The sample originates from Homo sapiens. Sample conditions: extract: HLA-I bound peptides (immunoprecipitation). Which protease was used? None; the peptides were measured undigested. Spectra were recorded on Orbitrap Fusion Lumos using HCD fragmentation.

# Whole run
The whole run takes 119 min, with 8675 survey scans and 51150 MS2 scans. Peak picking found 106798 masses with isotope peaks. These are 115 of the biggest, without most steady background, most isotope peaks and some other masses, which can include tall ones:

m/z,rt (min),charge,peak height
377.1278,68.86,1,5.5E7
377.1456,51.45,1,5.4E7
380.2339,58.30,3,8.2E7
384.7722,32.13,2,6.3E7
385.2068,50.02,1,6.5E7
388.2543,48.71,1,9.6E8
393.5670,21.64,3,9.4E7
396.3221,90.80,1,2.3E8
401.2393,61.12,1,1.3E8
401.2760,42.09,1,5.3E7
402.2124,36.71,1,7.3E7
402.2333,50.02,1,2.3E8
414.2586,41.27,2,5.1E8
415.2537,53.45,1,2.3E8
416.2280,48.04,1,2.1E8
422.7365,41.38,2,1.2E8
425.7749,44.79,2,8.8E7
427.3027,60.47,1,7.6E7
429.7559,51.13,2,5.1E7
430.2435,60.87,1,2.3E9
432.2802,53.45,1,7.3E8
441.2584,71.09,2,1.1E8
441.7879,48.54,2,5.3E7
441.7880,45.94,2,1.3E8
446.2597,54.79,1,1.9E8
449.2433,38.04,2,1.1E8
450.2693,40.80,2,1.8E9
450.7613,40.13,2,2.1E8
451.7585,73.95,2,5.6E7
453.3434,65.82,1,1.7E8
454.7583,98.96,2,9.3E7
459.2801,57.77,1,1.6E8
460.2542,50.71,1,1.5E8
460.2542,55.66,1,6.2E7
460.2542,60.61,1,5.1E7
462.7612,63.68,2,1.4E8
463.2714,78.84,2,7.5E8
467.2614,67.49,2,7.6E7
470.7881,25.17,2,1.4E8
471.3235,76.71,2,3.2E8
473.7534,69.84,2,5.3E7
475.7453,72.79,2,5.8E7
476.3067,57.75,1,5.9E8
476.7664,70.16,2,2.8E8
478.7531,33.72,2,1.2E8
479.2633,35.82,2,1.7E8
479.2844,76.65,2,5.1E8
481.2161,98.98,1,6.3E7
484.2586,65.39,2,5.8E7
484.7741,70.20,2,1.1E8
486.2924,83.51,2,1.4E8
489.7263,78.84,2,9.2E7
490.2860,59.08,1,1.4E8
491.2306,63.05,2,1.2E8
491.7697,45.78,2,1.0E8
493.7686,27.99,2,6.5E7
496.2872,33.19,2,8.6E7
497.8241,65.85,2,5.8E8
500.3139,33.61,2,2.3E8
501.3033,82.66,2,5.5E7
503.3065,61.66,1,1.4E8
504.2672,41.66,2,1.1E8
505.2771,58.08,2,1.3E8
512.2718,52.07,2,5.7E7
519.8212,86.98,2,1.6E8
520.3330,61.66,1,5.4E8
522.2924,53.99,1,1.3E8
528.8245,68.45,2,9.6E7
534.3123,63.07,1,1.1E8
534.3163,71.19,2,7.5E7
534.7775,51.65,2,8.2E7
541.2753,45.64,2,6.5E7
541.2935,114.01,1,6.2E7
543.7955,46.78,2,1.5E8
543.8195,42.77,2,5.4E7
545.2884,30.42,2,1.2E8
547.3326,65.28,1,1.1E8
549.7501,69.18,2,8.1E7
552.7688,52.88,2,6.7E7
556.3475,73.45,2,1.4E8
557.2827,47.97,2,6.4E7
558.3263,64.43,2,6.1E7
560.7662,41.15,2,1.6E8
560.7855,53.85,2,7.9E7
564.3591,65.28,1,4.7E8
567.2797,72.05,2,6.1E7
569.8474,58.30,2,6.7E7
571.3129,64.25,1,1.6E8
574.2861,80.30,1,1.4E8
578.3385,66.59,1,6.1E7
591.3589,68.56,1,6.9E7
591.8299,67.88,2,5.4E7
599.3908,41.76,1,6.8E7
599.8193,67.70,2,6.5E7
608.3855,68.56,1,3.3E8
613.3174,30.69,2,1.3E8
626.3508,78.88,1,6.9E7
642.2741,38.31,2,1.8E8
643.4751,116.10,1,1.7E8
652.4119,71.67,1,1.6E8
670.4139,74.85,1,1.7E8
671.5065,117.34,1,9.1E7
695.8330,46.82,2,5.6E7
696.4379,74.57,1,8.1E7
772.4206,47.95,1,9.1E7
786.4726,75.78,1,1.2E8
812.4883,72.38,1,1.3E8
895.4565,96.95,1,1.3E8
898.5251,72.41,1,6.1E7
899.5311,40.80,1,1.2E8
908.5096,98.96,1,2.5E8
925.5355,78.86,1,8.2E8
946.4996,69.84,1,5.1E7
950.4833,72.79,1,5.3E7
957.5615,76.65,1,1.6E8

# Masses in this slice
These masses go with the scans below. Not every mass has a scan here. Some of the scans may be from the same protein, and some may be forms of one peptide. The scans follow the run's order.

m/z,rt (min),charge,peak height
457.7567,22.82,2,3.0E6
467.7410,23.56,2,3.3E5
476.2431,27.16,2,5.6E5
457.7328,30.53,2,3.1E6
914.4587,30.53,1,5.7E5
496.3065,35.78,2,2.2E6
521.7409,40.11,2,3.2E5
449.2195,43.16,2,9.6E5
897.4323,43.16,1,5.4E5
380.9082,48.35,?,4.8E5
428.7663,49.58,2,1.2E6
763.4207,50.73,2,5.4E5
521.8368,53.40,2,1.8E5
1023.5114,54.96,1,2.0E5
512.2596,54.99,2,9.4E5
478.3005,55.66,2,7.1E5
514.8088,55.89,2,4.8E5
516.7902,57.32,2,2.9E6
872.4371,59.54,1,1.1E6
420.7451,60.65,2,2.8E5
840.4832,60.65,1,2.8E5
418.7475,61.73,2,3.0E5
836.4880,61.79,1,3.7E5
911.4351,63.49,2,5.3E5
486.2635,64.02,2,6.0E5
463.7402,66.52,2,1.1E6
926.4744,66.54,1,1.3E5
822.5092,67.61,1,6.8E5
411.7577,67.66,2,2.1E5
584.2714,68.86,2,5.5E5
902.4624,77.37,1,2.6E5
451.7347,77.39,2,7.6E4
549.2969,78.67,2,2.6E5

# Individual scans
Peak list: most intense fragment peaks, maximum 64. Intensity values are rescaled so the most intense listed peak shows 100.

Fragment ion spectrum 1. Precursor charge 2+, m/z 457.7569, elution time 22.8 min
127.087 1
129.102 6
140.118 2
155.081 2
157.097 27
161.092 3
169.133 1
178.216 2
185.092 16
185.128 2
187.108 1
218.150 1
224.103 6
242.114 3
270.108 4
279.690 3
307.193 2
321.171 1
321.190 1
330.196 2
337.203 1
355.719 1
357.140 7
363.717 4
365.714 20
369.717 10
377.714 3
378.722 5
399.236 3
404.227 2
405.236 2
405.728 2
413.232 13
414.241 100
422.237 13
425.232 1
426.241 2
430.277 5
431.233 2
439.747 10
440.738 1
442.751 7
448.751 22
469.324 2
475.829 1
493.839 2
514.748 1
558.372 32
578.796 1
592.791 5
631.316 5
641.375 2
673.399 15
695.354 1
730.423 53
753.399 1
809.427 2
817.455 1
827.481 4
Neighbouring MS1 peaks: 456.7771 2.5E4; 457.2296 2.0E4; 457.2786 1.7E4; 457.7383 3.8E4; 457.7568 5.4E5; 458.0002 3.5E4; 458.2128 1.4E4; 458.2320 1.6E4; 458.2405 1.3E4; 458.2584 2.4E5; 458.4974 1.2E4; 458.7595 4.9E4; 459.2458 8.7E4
Ions assigned: 161.092 (y2), 430.277 (y4), 558.372 (y5), 279.690 (y5²⁺), 673.399 (y6), 337.203 (y6²⁺), 730.423 (y7), 365.714 (y7²⁺), 827.481 (y8), 414.241 (y8²⁺), 185.092 (b2), 242.114 (b3), 357.140 (b4), 321.171 (b6²⁺), 377.714 (b7²⁺), 413.232 (b8²⁺), 405.236 (y8-H2O²⁺), 405.728 (y8-NH3²⁺), 224.103 (b3-H2O), 404.227 (b8-H2O²⁺), 157.097 (a2), 448.751 (prec-H2O²⁺), 127.087 (int(PG-CO)), 155.081 (int(PG)), 185.128 (int(LA)), 270.108 (int(PGD)), 469.324 (int(KRLA))
Proposed sequence: SPGDKRLAA
Probability correct: 0.99
Source protein: Apolipoprotein B-100 (APOB, P04114)

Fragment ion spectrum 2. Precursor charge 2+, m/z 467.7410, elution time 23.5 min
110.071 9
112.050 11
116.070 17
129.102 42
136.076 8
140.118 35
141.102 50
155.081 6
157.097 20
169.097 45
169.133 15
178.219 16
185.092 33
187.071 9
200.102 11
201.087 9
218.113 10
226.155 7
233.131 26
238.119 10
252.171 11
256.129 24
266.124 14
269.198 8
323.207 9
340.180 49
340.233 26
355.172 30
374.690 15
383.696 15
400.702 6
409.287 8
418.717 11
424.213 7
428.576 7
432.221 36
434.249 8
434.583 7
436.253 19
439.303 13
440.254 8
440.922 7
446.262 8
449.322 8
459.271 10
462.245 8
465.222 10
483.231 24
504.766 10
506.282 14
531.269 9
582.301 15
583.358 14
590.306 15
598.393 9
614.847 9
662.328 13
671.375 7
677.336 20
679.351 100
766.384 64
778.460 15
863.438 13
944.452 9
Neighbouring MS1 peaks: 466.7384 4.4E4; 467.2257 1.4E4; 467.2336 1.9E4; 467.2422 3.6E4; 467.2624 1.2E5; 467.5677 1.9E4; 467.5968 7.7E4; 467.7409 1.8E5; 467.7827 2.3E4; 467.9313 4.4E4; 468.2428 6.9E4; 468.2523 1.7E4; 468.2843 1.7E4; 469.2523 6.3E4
Ions assigned: 218.113 (y2), 355.172 (y3), 483.231 (y4), 582.301 (y5), 679.351 (y6), 340.180 (y6²⁺), 766.384 (y7), 383.696 (y7²⁺), 863.438 (y8), 432.221 (y8²⁺), 169.097 (b2), 256.129 (b3), 200.102 (y2-H2O), 201.087 (y2-NH3), 465.222 (y4-H2O), 662.328 (y6-NH3), 374.690 (y7-H2O²⁺), 238.119 (b3-H2O), 141.102 (a2), 157.097 (int(PS-CO)), 185.092 (int(PS)), 266.124 (int(QH)), 462.245 (int(PVQH)), 590.306 (int(PVQHQ)), 110.071 (imm(H))
Proposed sequence: APSPVQHQA
Probability correct: 0.99
Source protein: Ataxin-2-like protein (ATXN2L, Q8WWM7)

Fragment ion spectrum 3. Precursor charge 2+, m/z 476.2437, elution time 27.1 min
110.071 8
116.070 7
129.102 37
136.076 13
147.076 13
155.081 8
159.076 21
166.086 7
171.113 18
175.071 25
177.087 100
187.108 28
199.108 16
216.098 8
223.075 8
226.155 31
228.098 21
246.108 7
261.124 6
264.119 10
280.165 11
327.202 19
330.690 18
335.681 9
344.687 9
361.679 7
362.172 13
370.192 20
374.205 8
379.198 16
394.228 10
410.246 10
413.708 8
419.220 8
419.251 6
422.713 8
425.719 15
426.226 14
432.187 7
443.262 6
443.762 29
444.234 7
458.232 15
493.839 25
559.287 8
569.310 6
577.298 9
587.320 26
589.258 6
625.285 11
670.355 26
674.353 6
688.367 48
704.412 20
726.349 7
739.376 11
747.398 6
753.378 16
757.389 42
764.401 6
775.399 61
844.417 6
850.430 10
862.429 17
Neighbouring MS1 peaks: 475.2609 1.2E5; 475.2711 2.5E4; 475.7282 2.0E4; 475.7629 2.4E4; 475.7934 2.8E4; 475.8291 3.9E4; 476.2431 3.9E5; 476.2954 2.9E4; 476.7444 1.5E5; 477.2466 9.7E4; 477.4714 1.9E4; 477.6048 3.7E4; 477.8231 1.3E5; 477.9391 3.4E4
Ions assigned: 177.087 (y2), 264.119 (y3), 625.285 (y6), 753.378 (y7), 850.430 (y8), 425.719 (y8²⁺), 199.108 (b2), 327.202 (b3), 587.320 (b5), 688.367 (b6), 344.687 (b6²⁺), 775.399 (b7), 862.429 (b8), 159.076 (y2-H2O), 246.108 (y3-H2O), 569.310 (b5-H2O), 670.355 (b6-H2O), 335.681 (b6-H2O²⁺), 757.389 (b7-H2O), 379.198 (b7-H2O²⁺), 844.417 (b8-H2O), 422.713 (b8-H2O²⁺), 171.113 (a2), 147.076 (int(SS-CO)), 175.071 (int(SS)), 226.155 (int(PK)), 261.124 (int(PY)), 362.172 (int(PYT)), 674.353 (int(PKPYTS)), 136.076 (imm(Y))
Proposed sequence: TPKPYTSSA
Probability correct: 0.99
Source protein: Tight junction protein 1 (TJP1, Q07157)

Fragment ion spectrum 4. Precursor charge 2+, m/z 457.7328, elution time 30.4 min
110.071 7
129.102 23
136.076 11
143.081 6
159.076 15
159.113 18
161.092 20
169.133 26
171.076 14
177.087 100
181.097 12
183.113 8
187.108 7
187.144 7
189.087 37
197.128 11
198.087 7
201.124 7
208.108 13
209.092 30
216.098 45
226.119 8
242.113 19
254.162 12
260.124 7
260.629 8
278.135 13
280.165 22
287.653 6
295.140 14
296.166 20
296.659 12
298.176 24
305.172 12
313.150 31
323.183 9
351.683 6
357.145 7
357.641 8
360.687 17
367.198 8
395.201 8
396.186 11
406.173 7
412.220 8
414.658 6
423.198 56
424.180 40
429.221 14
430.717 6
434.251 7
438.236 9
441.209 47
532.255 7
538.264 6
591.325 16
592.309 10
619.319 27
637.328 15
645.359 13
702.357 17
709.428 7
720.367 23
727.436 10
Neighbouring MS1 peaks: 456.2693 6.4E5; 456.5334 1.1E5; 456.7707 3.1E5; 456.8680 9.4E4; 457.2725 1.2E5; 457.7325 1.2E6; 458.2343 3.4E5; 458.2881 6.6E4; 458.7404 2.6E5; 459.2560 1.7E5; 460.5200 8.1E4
Ions assigned: 177.087 (y2), 278.135 (y3), 226.119 (b2), 313.150 (b3), 441.209 (b4), 538.264 (b5), 637.328 (b6), 159.076 (y2-H2O), 260.124 (y3-H2O), 208.108 (b2-H2O), 209.092 (b2-NH3), 295.140 (b3-H2O), 423.198 (b4-H2O), 424.180 (b4-NH3), 619.319 (b6-H2O), 720.367 (b7-H2O), 161.092 (int(TS-CO)), 169.133 (int(PV-CO)), 171.076 (int(TS-H2O)), 183.113 (int(VT-H2O)), 189.087 (int(TS)), 197.128 (int(PV)), 198.087 (int(SQ-H2O)), 201.124 (int(VT)), 216.098 (int(SQ)), 280.165 (int(PVT-H2O)), 298.176 (int(PVT)), 412.220 (int(SQPV))
Proposed sequence: QPSQPVTSA
Probability correct: 0.99
Source protein: Tight junction protein 1 (TJP1, Q07157)

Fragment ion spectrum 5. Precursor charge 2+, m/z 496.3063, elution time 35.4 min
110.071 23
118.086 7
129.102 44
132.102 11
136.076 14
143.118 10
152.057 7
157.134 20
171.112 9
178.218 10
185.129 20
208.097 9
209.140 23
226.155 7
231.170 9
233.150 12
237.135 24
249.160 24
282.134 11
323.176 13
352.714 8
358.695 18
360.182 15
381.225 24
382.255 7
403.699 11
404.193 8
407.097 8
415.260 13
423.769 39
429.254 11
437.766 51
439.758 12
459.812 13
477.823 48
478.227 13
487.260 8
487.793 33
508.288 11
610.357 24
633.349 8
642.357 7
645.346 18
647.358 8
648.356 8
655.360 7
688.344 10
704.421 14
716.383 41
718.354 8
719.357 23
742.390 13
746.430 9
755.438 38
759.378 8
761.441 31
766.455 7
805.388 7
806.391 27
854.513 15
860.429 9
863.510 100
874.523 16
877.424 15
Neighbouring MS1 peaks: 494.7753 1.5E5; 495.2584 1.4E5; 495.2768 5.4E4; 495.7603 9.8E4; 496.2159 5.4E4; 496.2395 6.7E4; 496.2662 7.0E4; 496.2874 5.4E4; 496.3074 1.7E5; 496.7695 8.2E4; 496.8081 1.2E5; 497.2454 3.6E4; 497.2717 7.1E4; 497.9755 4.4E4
Ions assigned: 118.086 (y1), 231.170 (y2), 610.357 (y6), 766.455 (y7), 863.510 (y8), 226.155 (b2), 382.255 (b3), 704.421 (b6), 352.714 (b6²⁺), 761.441 (b7), 381.225 (b7²⁺), 874.523 (b8), 437.766 (b8²⁺), 429.254 (b8-NH3²⁺), 487.793 (prec-NH3²⁺), 633.349 (int(PRPPQG))
Proposed sequence: KPRPPQGLV
Probability correct: 0.99
Source protein: Mannosyl-oligosaccharide glucosidase (MOGS, Q13724)

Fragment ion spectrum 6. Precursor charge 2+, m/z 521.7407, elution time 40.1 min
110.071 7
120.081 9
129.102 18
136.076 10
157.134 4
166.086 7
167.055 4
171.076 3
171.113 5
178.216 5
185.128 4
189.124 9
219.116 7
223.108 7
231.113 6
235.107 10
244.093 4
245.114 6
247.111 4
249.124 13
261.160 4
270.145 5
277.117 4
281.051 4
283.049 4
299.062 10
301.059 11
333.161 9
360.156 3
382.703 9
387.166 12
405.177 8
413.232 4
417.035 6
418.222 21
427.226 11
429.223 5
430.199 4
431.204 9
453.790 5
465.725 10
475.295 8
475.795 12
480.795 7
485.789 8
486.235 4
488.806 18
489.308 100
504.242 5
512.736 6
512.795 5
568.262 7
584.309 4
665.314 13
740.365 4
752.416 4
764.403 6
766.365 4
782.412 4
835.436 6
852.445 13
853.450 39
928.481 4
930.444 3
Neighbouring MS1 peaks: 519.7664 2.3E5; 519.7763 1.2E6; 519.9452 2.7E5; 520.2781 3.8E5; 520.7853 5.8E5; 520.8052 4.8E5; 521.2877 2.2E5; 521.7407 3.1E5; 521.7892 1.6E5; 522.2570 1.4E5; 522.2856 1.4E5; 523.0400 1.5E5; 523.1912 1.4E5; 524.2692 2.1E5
Ions assigned: 166.086 (y1), 223.108 (y2), 431.204 (y4), 568.262 (y5), 665.314 (y6), 333.161 (y6²⁺), 766.365 (y7), 277.117 (b2), 360.156 (b3-H2O), 430.199 (b8-H2O²⁺), 249.124 (a2), 512.736 (prec-H2O²⁺), 110.071 (imm(H)), 120.081 (imm(F))
Proposed sequence: EFTPHHAGF
Probability correct: 0.99
Source protein: Cytosolic phospholipase A2 gamma (PLA2G4C, Q9UP65)

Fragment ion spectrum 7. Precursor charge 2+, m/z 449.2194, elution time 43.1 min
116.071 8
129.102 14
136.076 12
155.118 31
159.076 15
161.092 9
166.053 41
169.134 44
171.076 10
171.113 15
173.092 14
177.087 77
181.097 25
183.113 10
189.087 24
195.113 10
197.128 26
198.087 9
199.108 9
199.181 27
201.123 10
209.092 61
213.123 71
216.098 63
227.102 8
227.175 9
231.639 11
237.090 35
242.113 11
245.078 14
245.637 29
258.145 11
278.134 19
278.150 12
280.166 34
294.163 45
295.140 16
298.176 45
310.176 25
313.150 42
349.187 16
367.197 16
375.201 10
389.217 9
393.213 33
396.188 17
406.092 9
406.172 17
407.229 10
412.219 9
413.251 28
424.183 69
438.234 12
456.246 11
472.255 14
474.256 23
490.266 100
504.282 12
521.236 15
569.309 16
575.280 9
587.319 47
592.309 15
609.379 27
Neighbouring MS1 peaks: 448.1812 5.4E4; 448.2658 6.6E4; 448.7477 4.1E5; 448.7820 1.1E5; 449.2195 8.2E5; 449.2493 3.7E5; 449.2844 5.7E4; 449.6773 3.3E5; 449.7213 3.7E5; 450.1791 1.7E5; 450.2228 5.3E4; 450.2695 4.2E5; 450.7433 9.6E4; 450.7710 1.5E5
Compared with scan 4, the neutral mass is about 17.03 Da lighter. Recurring here: that scan's y2 and y3. Moved by the same mass: that scan's b2 to 209.092, b4 to 424.183, b5 to 521.236.
Ions assigned: 177.087 (y2), 278.134 (y3), 474.256 (y5), 209.092 (b2), 424.183 (b4), 521.236 (b5), 159.076 (y2-H2O), 456.246 (y5-H2O), 406.172 (b4-H2O), 181.097 (a2), 396.188 (a4), 280.166 (int(PVT-H2O)), 295.140 (int(PSQ-H2O)), 298.176 (int(PVT)), 313.150 (int(PSQ)), 412.219 (int(SQPV))
Proposed sequence: (-17.03)-QPSQPVTSA
Probability correct: 0.99
Source protein: Tight junction protein 1 (TJP1, Q07157)

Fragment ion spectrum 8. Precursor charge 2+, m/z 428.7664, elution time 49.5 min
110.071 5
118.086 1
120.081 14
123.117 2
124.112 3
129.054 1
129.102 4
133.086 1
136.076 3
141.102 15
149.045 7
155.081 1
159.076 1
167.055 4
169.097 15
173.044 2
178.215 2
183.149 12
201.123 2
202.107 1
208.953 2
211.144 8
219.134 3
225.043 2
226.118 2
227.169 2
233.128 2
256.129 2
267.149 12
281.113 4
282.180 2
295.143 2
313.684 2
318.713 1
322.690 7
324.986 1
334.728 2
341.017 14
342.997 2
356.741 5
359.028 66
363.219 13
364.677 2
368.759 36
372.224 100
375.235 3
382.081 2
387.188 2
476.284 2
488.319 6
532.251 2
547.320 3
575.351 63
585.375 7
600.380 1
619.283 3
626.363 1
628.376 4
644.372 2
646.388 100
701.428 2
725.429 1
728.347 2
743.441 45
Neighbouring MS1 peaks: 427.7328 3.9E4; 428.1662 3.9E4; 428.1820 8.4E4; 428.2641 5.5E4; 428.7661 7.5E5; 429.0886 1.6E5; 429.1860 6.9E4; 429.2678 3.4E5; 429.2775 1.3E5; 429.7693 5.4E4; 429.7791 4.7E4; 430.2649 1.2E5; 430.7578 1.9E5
Ions assigned: 118.086 (y1), 219.134 (y2), 375.235 (y3), 488.319 (y4), 575.351 (y5), 646.388 (y6), 743.441 (y7), 372.224 (y7²⁺), 211.144 (b2), 282.180 (b3), 201.123 (y2-H2O), 628.376 (y6-H2O), 725.429 (y7-H2O), 363.219 (y7-H2O²⁺), 183.149 (a2), 141.102 (int(PA-CO)), 159.076 (int(AS)), 169.097 (int(PA)), 256.129 (int(PAS)), 626.363 (int(PASLRT))
Proposed sequence: LPASLRTV
Probability correct: 0.99
Source protein: Arginine/serine-rich protein 1 (RSRP1, Q9BUV0)

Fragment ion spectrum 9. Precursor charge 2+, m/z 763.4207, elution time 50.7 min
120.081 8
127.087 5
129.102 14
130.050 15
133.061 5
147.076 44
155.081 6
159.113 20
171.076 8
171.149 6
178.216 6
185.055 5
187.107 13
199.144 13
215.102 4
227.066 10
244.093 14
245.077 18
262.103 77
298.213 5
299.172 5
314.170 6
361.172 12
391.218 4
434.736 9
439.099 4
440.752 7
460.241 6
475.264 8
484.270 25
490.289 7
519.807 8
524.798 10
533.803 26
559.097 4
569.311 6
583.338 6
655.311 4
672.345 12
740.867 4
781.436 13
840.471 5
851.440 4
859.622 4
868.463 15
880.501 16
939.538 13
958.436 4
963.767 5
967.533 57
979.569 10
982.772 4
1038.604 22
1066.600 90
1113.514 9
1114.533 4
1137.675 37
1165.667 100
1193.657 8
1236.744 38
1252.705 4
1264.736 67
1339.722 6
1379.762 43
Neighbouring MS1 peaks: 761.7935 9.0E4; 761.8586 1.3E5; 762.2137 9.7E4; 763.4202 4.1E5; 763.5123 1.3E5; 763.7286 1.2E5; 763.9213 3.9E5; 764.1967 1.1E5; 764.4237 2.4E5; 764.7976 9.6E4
Ions assigned: 147.076 (y1), 262.103 (y2), 361.172 (y3), 460.241 (y4), 1252.705 (y12), 1339.722 (y13), 187.107 (b2), 672.345 (b7), 868.463 (b9), 434.736 (b9²⁺), 967.533 (b10), 484.270 (b10²⁺), 1066.600 (b11), 533.803 (b11²⁺), 1165.667 (b12), 583.338 (b12²⁺), 1264.736 (b13), 1379.762 (b14), 130.050 (y1-NH3), 244.093 (y2-H2O), 245.077 (y2-NH3), 655.311 (b7-NH3), 851.440 (b9-NH3), 475.264 (b10-H2O²⁺), 524.798 (b11-H2O²⁺), 159.113 (a2), 840.471 (a9), 939.538 (a10), 1038.604 (a11), 1137.675 (a12), 1236.744 (a13), 171.149 (int(VV-CO)), 199.144 (int(VV)), 215.102 (int(VD)), 298.213 (int(VVV)), 314.170 (int(VVD))
Proposed sequence: SVSGGQRPVVVVVDQ
Probability correct: 0.99
Source protein: Corneodesmosin (CDSN, Q15517), a common contaminant

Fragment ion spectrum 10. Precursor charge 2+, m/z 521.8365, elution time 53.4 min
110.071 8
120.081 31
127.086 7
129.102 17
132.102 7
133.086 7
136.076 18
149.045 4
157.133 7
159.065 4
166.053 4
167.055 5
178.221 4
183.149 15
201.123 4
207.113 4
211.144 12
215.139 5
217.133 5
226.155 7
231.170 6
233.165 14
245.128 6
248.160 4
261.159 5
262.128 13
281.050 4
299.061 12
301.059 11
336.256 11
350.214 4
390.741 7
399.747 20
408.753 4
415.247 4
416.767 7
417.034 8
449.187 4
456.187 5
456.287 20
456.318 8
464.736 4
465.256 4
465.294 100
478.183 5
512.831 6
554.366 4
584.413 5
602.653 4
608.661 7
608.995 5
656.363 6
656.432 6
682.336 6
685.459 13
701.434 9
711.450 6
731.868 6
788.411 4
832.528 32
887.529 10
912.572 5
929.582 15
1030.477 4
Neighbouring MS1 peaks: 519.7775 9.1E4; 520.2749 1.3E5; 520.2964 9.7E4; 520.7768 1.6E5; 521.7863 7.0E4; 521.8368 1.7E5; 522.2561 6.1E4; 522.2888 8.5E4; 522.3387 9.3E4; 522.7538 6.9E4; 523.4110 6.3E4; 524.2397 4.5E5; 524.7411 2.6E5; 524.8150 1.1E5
Ions assigned: 132.102 (y1), 231.170 (y2), 456.318 (y4), 584.413 (y5), 685.459 (y6), 832.528 (y7), 416.767 (y7²⁺), 929.582 (y8), 465.294 (y8²⁺), 211.144 (b2), 456.287 (b8²⁺), 183.149 (a2), 512.831 (prec-H2O²⁺), 217.133 (int(PF-CO)), 226.155 (int(KP)), 245.128 (int(PF)), 120.081 (imm(F))
Proposed sequence: LPFTKPKVI
Probability correct: 0.99
Source protein: Zinc finger protein 354A (ZNF354A, O60765)

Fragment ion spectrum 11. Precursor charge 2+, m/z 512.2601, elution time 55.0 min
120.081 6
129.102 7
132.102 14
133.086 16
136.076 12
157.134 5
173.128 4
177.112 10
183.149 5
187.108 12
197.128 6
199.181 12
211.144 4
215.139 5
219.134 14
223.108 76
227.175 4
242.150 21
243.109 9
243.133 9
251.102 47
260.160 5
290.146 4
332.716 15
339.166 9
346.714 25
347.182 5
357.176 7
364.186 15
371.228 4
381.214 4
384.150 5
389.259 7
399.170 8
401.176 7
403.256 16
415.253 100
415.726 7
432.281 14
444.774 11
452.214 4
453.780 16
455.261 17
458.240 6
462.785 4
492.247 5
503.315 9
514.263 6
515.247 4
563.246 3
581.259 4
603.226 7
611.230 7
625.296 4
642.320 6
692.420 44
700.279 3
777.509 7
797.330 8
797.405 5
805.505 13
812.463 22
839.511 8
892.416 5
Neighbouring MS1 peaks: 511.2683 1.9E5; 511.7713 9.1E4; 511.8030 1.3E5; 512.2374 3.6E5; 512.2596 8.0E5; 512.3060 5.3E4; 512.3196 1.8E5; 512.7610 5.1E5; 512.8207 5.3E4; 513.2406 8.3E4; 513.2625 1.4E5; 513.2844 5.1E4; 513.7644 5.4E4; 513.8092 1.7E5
Ions assigned: 132.102 (y1), 260.160 (y2), 251.102 (b2), 364.186 (b3), 492.247 (b4), 892.416 (b8), 242.150 (y2-H2O), 243.133 (y2-NH3), 357.176 (y3-NH3), 514.263 (y5-H2O), 515.247 (y5-NH3), 642.320 (y6-H2O), 223.108 (a2), 401.176 (int(QGTN)), 136.076 (imm(Y))
Proposed sequence: SYLQGTNQI
Probability correct: 0.99
Source protein: Apolipoprotein B-100 (APOB, P04114)

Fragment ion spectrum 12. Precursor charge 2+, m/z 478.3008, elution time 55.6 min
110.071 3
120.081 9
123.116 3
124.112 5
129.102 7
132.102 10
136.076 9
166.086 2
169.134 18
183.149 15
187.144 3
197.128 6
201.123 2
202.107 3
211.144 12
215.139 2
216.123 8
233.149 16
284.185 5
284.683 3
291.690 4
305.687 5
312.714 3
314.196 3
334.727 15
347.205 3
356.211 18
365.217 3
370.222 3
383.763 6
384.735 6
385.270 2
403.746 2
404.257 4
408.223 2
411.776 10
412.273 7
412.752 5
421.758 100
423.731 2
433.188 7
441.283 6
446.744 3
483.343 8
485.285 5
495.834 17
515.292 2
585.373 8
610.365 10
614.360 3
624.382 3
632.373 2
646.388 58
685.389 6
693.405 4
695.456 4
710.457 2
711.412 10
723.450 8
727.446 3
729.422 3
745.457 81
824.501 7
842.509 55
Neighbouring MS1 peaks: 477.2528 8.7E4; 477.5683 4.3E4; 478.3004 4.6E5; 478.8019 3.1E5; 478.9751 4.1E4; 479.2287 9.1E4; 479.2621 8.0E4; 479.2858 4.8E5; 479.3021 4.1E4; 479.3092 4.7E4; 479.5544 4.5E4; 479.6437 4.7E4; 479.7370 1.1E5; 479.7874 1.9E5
Ions assigned: 132.102 (y1), 233.149 (y2), 646.388 (y6), 745.457 (y7), 842.509 (y8), 421.758 (y8²⁺), 211.144 (b2), 624.382 (b6), 723.450 (b7), 824.501 (b8), 412.752 (b8²⁺), 215.139 (y2-H2O), 727.446 (y7-H2O), 403.746 (b8-H2O²⁺), 183.149 (a2), 695.456 (a7), 169.134 (int(PV-CO)), 197.128 (int(PV)), 201.123 (int(TV)), 610.365 (int(PVGRTV))
Proposed sequence: LPVGRTVTI
Probability correct: 0.99
Source protein: Patatin-like phospholipase domain-containing protein 4 (PNPLA4, P41247)

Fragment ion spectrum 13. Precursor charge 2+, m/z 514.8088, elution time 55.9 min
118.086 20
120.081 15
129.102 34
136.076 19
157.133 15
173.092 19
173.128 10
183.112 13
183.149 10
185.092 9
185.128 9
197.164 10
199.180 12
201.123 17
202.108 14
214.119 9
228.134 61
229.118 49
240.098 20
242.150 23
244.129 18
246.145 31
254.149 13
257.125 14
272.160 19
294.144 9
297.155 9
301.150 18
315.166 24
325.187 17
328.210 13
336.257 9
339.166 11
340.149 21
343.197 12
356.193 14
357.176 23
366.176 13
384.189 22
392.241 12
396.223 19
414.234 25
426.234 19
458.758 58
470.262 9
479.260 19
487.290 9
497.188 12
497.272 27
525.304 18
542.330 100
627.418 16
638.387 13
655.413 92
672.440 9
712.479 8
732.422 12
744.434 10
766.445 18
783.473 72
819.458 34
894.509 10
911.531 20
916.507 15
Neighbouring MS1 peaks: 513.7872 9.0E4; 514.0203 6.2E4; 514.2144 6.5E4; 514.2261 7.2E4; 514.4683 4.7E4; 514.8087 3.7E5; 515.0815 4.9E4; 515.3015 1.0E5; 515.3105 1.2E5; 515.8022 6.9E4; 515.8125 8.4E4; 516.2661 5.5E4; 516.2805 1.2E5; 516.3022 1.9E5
Ions assigned: 118.086 (y1), 246.145 (y2), 487.290 (y4), 542.330 (b5), 655.413 (b6), 328.210 (b6²⁺), 783.473 (b7), 392.241 (b7²⁺), 911.531 (b8), 228.134 (y2-H2O), 229.118 (y2-NH3), 356.193 (y3-H2O), 357.176 (y3-NH3), 470.262 (y4-NH3), 426.234 (b4-NH3), 525.304 (b5-NH3), 638.387 (b6-NH3), 766.445 (b7-NH3), 894.509 (b8-NH3), 627.418 (a6), 297.155 (int(LSN-H2O)), 301.150 (int(SNV)), 315.166 (int(LSN)), 414.234 (int(LSNV))
Proposed sequence: KLSNVLQQV
Probability correct: 0.99
Source protein: Apolipoprotein B-100 (APOB, P04114)

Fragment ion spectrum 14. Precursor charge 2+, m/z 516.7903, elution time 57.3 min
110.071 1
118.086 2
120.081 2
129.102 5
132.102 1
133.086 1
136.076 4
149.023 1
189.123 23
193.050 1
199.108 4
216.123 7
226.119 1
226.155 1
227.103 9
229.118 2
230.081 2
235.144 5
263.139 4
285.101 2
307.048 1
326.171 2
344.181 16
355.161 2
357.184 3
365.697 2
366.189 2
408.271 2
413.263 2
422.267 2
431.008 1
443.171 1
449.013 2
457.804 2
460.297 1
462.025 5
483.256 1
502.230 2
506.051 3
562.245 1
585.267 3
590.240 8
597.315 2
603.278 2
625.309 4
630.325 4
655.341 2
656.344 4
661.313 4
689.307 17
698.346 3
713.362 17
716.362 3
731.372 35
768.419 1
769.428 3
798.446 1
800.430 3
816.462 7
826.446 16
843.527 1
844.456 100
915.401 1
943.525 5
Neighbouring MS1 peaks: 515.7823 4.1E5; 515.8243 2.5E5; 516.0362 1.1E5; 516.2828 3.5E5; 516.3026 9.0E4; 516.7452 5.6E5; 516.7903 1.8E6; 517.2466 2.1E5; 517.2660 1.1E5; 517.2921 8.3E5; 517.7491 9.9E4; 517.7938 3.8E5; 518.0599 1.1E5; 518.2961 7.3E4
Ions assigned: 189.123 (y2), 226.155 (b2), 483.256 (b4), 630.325 (b5), 731.372 (b6), 366.189 (b6²⁺), 844.456 (b7), 943.525 (b8), 713.362 (b6-H2O), 357.184 (b6-H2O²⁺), 826.446 (b7-H2O), 816.462 (a7), 226.119 (int(PQ)), 355.161 (int(PQE)), 502.230 (int(PQEF)), 603.278 (int(PQEFT)), 716.362 (int(PQEFTI)), 120.081 (imm(F))
Proposed sequence: KPQEFTIVA
Probability correct: 0.99
Source protein: Apolipoprotein B-100 (APOB, P04114)

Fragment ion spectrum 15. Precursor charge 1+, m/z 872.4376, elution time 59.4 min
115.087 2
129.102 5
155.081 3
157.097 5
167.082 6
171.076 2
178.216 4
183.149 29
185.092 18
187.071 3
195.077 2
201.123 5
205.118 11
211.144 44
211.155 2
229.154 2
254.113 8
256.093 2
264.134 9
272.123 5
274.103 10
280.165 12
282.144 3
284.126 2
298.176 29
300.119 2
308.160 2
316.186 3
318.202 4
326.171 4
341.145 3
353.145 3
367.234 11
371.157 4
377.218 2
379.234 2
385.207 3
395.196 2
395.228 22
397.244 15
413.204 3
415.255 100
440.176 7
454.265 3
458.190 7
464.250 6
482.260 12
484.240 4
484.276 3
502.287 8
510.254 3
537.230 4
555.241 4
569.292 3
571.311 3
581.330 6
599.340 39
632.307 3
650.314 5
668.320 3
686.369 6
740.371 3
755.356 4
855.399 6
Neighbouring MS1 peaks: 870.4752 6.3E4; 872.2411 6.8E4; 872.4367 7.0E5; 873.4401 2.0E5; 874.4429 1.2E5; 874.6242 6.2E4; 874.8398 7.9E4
Ions assigned: 205.118 (y2), 318.202 (y3), 415.255 (y4), 502.287 (y5), 599.340 (y6), 686.369 (y7), 187.071 (b2), 274.103 (b3), 371.157 (b4), 458.190 (b5), 555.241 (b6), 668.320 (b7), 755.356 (b8), 397.244 (y4-H2O), 484.276 (y5-H2O), 581.330 (y6-H2O), 353.145 (b4-H2O), 440.176 (b5-H2O), 537.230 (b6-H2O), 650.314 (b7-H2O), 157.097 (int(SP-CO)), 167.082 (int(SP-H2O)), 183.149 (int(PL-CO)), 185.092 (int(SP)), 201.123 (int(LS)), 211.144 (int(PL)), 254.113 (int(SPS-H2O)), 264.134 (int(PSP-H2O)), 272.123 (int(SPS)), 280.165 (int(SPL-H2O)), 282.144 (int(PSP)), 298.176 (int(SPL)), 385.207 (int(SPLS)), 395.228 (int(PSPL)), 482.260 (int(PSPLS))
Proposed sequence: DASPSPLSV
Probability correct: 0.99
Source protein: SURP and G-patch domain-containing protein 1 (SUGP1, Q8IWZ8)

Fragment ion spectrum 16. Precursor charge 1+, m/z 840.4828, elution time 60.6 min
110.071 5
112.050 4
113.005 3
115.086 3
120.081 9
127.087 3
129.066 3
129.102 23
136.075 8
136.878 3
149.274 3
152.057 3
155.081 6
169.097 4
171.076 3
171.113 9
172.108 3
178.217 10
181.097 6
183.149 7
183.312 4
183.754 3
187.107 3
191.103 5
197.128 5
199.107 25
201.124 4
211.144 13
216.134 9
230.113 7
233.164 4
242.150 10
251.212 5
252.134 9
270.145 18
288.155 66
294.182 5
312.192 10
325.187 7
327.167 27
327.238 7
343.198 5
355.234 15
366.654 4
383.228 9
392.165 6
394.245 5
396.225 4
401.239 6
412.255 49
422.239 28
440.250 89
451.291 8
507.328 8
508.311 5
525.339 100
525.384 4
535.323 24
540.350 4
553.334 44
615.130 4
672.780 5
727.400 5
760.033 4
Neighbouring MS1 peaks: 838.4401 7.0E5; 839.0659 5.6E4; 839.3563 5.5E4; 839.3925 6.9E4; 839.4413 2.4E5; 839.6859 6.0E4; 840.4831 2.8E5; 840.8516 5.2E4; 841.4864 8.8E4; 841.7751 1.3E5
Ions assigned: 191.103 (y2), 288.155 (y3), 401.239 (y4), 727.400 (y8), 211.144 (b2), 312.192 (b3), 383.228 (b4), 440.250 (b5), 553.334 (b6), 270.145 (y3-H2O), 422.239 (b5-H2O), 535.323 (b6-H2O), 183.149 (a2), 355.234 (a4), 412.255 (a5), 525.339 (a6), 230.113 (int(TAG)), 242.150 (int(AGL)), 327.167 (int(PTAG)), 343.198 (int(TAGL))
Proposed sequence: LPTAGLPTA
Probability correct: 0.98
Source protein: Protein MTSS 2 (MTSS2, Q765P7)

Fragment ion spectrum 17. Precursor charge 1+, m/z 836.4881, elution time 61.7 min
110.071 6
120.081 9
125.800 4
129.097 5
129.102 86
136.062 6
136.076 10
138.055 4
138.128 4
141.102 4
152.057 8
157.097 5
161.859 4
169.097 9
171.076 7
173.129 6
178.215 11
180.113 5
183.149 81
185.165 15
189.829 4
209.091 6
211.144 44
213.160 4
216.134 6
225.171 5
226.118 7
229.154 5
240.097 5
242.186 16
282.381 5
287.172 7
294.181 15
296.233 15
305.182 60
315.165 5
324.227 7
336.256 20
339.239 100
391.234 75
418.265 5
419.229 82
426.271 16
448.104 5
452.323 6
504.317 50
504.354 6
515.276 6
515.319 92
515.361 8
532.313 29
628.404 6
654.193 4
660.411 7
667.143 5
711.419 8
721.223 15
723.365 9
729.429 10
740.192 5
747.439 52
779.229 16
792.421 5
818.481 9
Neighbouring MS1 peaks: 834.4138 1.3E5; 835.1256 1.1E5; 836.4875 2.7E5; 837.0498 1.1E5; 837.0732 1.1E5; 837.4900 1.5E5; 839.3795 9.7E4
Ions assigned: 305.182 (y3), 418.265 (y4), 515.319 (y5), 628.404 (y6), 209.091 (b2), 419.229 (b4), 532.313 (b5), 660.411 (b6), 747.439 (b7), 287.172 (y3-H2O), 729.429 (b7-H2O), 294.181 (a3), 391.234 (a4), 504.317 (a5), 818.481 (prec-H2O), 324.227 (int(IPL)), 339.239 (int(PLK)), 426.271 (int(PLKS)), 452.323 (int(IPLK))
Proposed sequence: (-17.03)-QPIPLKSA
Probability correct: 0.99
Source protein: DNA repair protein complementing XP-C cells (XPC, Q01831)

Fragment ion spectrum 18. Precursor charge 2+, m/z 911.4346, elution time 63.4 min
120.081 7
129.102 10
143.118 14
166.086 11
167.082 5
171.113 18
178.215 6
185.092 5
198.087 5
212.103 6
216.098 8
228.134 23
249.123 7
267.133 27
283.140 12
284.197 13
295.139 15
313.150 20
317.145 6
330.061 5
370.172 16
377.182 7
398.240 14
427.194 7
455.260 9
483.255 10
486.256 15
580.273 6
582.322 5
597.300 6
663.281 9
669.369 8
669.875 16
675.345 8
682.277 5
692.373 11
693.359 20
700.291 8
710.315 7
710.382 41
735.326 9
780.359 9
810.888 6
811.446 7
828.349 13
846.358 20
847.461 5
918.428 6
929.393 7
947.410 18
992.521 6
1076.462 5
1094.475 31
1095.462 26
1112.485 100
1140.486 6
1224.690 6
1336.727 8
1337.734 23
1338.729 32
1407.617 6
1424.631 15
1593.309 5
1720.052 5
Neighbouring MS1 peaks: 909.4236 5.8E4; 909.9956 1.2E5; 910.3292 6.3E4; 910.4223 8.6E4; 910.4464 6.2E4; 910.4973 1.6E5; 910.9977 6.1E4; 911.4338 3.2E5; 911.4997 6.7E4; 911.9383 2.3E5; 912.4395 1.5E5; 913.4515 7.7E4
Ions assigned: 166.086 (y1), 267.133 (y2), 1112.485 (y11), 1424.631 (y14), 171.113 (b2), 284.197 (b3), 398.240 (b4), 582.322 (b6), 710.382 (b7), 992.521 (b10), 249.123 (y2-H2O), 377.182 (y3-H2O), 1094.475 (y11-H2O), 1095.462 (y11-NH3), 692.373 (b7-H2O), 693.359 (b7-NH3), 143.118 (a2), 167.082 (int(PS-H2O)), 185.092 (int(PS)), 198.087 (int(SQ-H2O)), 212.103 (int(NP)), 216.098 (int(SQ)), 228.134 (int(LN)), 283.140 (int(QPG)), 295.139 (int(PSQ-H2O)), 313.150 (int(PSQ)), 317.145 (int(SQT)), 370.172 (int(SQPG)), 427.194 (int(NPSQ)), 120.081 (imm(F))
Proposed sequence: GILNPSQPGQSSSSSQTF
Probability correct: 0.90
Source protein: Corneodesmosin (CDSN, Q15517), a common contaminant

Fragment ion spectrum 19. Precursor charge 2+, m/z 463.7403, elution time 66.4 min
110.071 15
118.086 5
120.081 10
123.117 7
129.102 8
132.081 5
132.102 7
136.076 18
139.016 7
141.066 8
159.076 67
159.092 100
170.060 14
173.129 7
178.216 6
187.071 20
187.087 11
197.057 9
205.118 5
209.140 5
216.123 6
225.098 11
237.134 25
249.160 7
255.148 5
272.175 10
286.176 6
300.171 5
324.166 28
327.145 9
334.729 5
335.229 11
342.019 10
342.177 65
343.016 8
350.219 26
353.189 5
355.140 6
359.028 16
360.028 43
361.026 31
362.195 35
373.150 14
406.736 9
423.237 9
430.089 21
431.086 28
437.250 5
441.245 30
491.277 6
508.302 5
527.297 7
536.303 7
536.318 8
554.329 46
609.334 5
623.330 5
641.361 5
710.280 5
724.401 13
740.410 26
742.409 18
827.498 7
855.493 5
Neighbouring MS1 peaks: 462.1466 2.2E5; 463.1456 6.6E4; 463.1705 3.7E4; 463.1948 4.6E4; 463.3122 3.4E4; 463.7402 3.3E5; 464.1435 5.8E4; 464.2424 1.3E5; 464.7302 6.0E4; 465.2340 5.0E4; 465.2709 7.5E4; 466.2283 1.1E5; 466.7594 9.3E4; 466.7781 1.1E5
Ions assigned: 118.086 (y1), 205.118 (y2), 342.177 (y3), 441.245 (y4), 554.329 (y5), 740.410 (y6), 187.071 (b2), 373.150 (b3), 324.166 (y3-H2O), 423.237 (y4-H2O), 536.318 (y5-H2O), 355.140 (b3-H2O), 159.076 (a2), 209.140 (int(VH-CO)), 225.098 (int(HS)), 237.134 (int(VH)), 272.175 (int(WL-CO)), 300.171 (int(WL)), 350.219 (int(LVH)), 437.250 (int(LVHS)), 110.071 (imm(H)), 159.092 (imm(W))
Proposed sequence: DAWLVHSV
Probability correct: 0.99
Source protein: Nuclear factor erythroid 2-related factor 3 (NFE2L3, Q9Y4A8)

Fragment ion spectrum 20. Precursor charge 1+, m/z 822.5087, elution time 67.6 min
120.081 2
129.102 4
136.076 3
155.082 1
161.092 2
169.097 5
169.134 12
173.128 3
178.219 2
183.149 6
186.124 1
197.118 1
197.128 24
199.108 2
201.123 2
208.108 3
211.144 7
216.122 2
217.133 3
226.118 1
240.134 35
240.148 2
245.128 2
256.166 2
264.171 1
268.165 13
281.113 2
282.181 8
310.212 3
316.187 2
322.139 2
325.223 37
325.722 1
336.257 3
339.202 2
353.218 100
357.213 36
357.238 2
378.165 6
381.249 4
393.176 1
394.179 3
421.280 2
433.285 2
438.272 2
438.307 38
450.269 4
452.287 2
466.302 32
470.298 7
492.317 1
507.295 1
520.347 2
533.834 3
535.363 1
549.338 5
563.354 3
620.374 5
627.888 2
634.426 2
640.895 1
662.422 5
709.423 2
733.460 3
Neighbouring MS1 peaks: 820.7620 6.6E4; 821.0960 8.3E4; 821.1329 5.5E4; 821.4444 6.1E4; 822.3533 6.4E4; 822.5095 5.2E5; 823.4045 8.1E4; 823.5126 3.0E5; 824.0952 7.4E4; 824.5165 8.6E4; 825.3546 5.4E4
Ions assigned: 161.092 (y2), 357.213 (y4), 470.298 (y5), 709.423 (y8), 211.144 (b2), 282.181 (b3), 353.218 (b4), 466.302 (b5), 563.354 (b6), 662.422 (b7), 733.460 (b8), 339.202 (y4-H2O), 183.149 (a2), 325.223 (a4), 438.307 (a5), 535.363 (a6), 634.426 (a7), 169.097 (int(PA)), 169.134 (int(PV-CO)), 197.128 (int(PV)), 240.134 (int(PAA)), 256.166 (int(AAL)), 268.165 (int(PVA)), 310.212 (int(LPV)), 381.249 (int(ALPV)), 450.269 (int(PAALP)), 549.338 (int(PAALPV))
Proposed sequence: IPAALPVAA
Probability correct: 0.99
Source protein: Ras GTPase-activating protein 1 (RASA1, P20936)

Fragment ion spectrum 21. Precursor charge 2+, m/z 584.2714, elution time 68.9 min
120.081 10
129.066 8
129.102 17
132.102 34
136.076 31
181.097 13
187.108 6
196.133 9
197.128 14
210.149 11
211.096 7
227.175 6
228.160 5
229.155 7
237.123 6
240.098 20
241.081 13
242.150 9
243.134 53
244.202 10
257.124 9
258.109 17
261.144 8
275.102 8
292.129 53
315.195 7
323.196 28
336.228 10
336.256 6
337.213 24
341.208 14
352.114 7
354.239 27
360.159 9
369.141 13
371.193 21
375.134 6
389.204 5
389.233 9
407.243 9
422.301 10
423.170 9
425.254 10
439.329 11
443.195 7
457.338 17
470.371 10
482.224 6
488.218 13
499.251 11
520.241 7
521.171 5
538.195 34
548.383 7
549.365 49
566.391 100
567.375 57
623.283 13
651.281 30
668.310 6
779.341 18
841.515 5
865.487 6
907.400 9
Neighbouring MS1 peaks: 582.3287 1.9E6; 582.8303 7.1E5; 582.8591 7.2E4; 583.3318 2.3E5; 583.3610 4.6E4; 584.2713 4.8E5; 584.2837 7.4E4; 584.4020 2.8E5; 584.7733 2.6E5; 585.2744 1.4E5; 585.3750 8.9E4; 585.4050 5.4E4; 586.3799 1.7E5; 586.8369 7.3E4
Ions assigned: 132.102 (y1), 261.144 (y2), 389.204 (y3), 292.129 (b2), 423.170 (b3), 538.195 (b4), 651.281 (b5), 779.341 (b6), 907.400 (b7), 243.134 (y2-H2O), 371.193 (y3-H2O), 499.251 (y4-H2O), 275.102 (b2-NH3), 521.171 (b4-NH3), 623.283 (a5), 360.159 (int(MDI)), 375.134 (int(QMD)), 488.218 (int(QMDI)), 136.076 (imm(Y))
Proposed sequence: YQMDIQQEL
Probability correct: 0.99
Source protein: Apolipoprotein B-100 (APOB, P04114)

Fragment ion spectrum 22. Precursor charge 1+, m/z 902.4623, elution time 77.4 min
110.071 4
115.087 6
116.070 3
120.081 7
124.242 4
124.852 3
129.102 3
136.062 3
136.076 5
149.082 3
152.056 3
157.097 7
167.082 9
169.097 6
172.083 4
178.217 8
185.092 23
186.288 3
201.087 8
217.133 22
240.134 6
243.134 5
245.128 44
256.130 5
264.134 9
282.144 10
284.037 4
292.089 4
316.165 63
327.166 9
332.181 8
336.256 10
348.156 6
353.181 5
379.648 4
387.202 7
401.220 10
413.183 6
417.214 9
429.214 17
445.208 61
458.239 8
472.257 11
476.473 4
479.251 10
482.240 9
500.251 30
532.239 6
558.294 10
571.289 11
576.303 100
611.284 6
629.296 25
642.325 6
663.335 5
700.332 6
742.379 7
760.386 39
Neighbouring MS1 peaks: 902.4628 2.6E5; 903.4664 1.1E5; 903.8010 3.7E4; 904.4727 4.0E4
Ions assigned: 332.181 (y3), 479.251 (y4), 576.303 (y5), 663.335 (y6), 760.386 (y7), 240.134 (b3), 327.166 (b4), 571.289 (b6), 642.325 (b7), 243.134 (y2-H2O), 558.294 (y5-H2O), 742.379 (y7-H2O), 115.087 (a2), 256.130 (int(APS)), 264.134 (int(PSP-H2O)), 282.144 (int(PSP)), 316.165 (int(PFA)), 348.156 (int(FAE)), 353.181 (int(APSP)), 429.214 (int(PSPF)), 445.208 (int(PFAE)), 500.251 (int(PSPFA)), 629.296 (int(PSPFAE)), 120.081 (imm(F))
Proposed sequence: AAPSPFAEL
Probability correct: 0.99
Source protein: Thymidine phosphorylase (TYMP, P19971)

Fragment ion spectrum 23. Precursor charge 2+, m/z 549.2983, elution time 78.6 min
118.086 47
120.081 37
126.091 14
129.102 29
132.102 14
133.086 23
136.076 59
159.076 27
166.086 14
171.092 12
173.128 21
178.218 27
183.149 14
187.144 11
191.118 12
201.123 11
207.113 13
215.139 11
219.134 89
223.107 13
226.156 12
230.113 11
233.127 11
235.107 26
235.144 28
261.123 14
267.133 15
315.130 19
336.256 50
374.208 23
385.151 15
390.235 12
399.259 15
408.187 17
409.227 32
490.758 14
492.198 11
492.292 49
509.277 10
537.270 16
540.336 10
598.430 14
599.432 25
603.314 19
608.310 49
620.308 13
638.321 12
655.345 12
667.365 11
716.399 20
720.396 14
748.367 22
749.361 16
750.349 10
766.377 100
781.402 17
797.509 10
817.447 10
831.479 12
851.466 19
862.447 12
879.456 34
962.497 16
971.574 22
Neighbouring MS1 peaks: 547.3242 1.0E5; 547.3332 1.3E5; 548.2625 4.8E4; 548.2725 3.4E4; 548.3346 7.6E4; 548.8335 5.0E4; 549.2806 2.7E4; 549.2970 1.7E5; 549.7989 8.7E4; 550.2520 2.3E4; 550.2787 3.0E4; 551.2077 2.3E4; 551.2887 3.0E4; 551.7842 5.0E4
Ions assigned: 118.086 (y1), 219.134 (y2), 261.123 (b2), 374.208 (b3), 537.270 (b4), 638.321 (b5), 766.377 (b6), 879.456 (b7), 201.123 (y2-H2O), 620.308 (b5-H2O), 748.367 (b6-H2O), 962.497 (b8-H2O), 233.127 (a2), 509.277 (a4), 851.466 (a7), 603.314 (int(PLYTQ)), 716.399 (int(PLYTQI)), 136.076 (imm(Y))
Proposed sequence: YPLYTQITV
Probability correct: 0.98
Source protein: Beta-1,4-galactosyltransferase 1 (B4GALT1, P15291)

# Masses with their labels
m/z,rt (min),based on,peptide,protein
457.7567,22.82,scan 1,SPGDKRLAA,APOB
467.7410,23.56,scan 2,APSPVQHQA,ATXN2L
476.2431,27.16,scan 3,TPKPYTSSA,TJP1
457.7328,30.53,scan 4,QPSQPVTSA,TJP1
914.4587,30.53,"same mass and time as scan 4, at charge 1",QPSQPVTSA,TJP1
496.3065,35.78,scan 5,KPRPPQGLV,MOGS
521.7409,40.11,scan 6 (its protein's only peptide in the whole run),EFTPHHAGF,PLA2G4C (rests on one peptide)
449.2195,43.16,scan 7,(-17.03)-QPSQPVTSA,TJP1
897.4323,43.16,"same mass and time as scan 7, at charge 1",(-17.03)-QPSQPVTSA,TJP1
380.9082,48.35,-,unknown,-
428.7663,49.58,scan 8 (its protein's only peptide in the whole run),LPASLRTV,RSRP1 (rests on one peptide)
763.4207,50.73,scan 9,SVSGGQRPVVVVVDQ,"CDSN, a contaminant"
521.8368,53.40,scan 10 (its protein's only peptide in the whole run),LPFTKPKVI,ZNF354A (rests on one peptide)
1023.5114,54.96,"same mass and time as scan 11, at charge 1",SYLQGTNQI,APOB
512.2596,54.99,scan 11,SYLQGTNQI,APOB
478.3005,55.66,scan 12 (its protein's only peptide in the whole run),LPVGRTVTI,PNPLA4 (rests on one peptide)
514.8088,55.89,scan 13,KLSNVLQQV,APOB
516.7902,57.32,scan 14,KPQEFTIVA,APOB
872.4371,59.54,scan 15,DASPSPLSV,SUGP1
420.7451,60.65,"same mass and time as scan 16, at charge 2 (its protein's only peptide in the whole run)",LPTAGLPTA,MTSS2 (rests on one peptide)
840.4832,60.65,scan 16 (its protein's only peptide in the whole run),LPTAGLPTA,MTSS2 (rests on one peptide)
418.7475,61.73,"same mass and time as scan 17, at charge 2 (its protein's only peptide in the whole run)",(-17.03)-QPIPLKSA,XPC (rests on one peptide)
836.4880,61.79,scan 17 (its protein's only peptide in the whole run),(-17.03)-QPIPLKSA,XPC (rests on one peptide)
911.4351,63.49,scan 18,GILNPSQPGQSSSSSQTF,"CDSN, a contaminant"
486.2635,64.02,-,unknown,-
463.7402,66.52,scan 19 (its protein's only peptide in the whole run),DAWLVHSV,NFE2L3 (rests on one peptide)
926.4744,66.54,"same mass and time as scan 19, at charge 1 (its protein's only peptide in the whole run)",DAWLVHSV,NFE2L3 (rests on one peptide)
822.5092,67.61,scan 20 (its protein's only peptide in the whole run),IPAALPVAA,RASA1 (rests on one peptide)
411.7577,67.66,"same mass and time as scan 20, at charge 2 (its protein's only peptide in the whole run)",IPAALPVAA,RASA1 (rests on one peptide)
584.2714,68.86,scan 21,YQMDIQQEL,APOB
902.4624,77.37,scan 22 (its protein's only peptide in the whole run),AAPSPFAEL,TYMP (rests on one peptide)
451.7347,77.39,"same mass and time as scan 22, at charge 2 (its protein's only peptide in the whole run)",AAPSPFAEL,TYMP (rests on one peptide)
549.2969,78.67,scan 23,YPLYTQITV,B4GALT1

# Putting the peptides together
- Scans 1, 11, 13, 14 and 21: 5 peptides of Apolipoprotein B-100 (APOB, P04114). These scans cover residues 553-561, 1525-1533, 2048-2056, 2376-2384 and 2524-2532 of its 4563 residues.
- Scans 3, 4 and 7: 2 peptides of Tight junction protein 1 (TJP1, Q07157). These scans cover residues 1437-1445 and 1528-1536 of its 1748 residues.
- Scans 9 and 18: 2 peptides of Corneodesmosin (CDSN, Q15517), a common contaminant. These scans cover residues 185-202 and 245-259 of its 529 residues.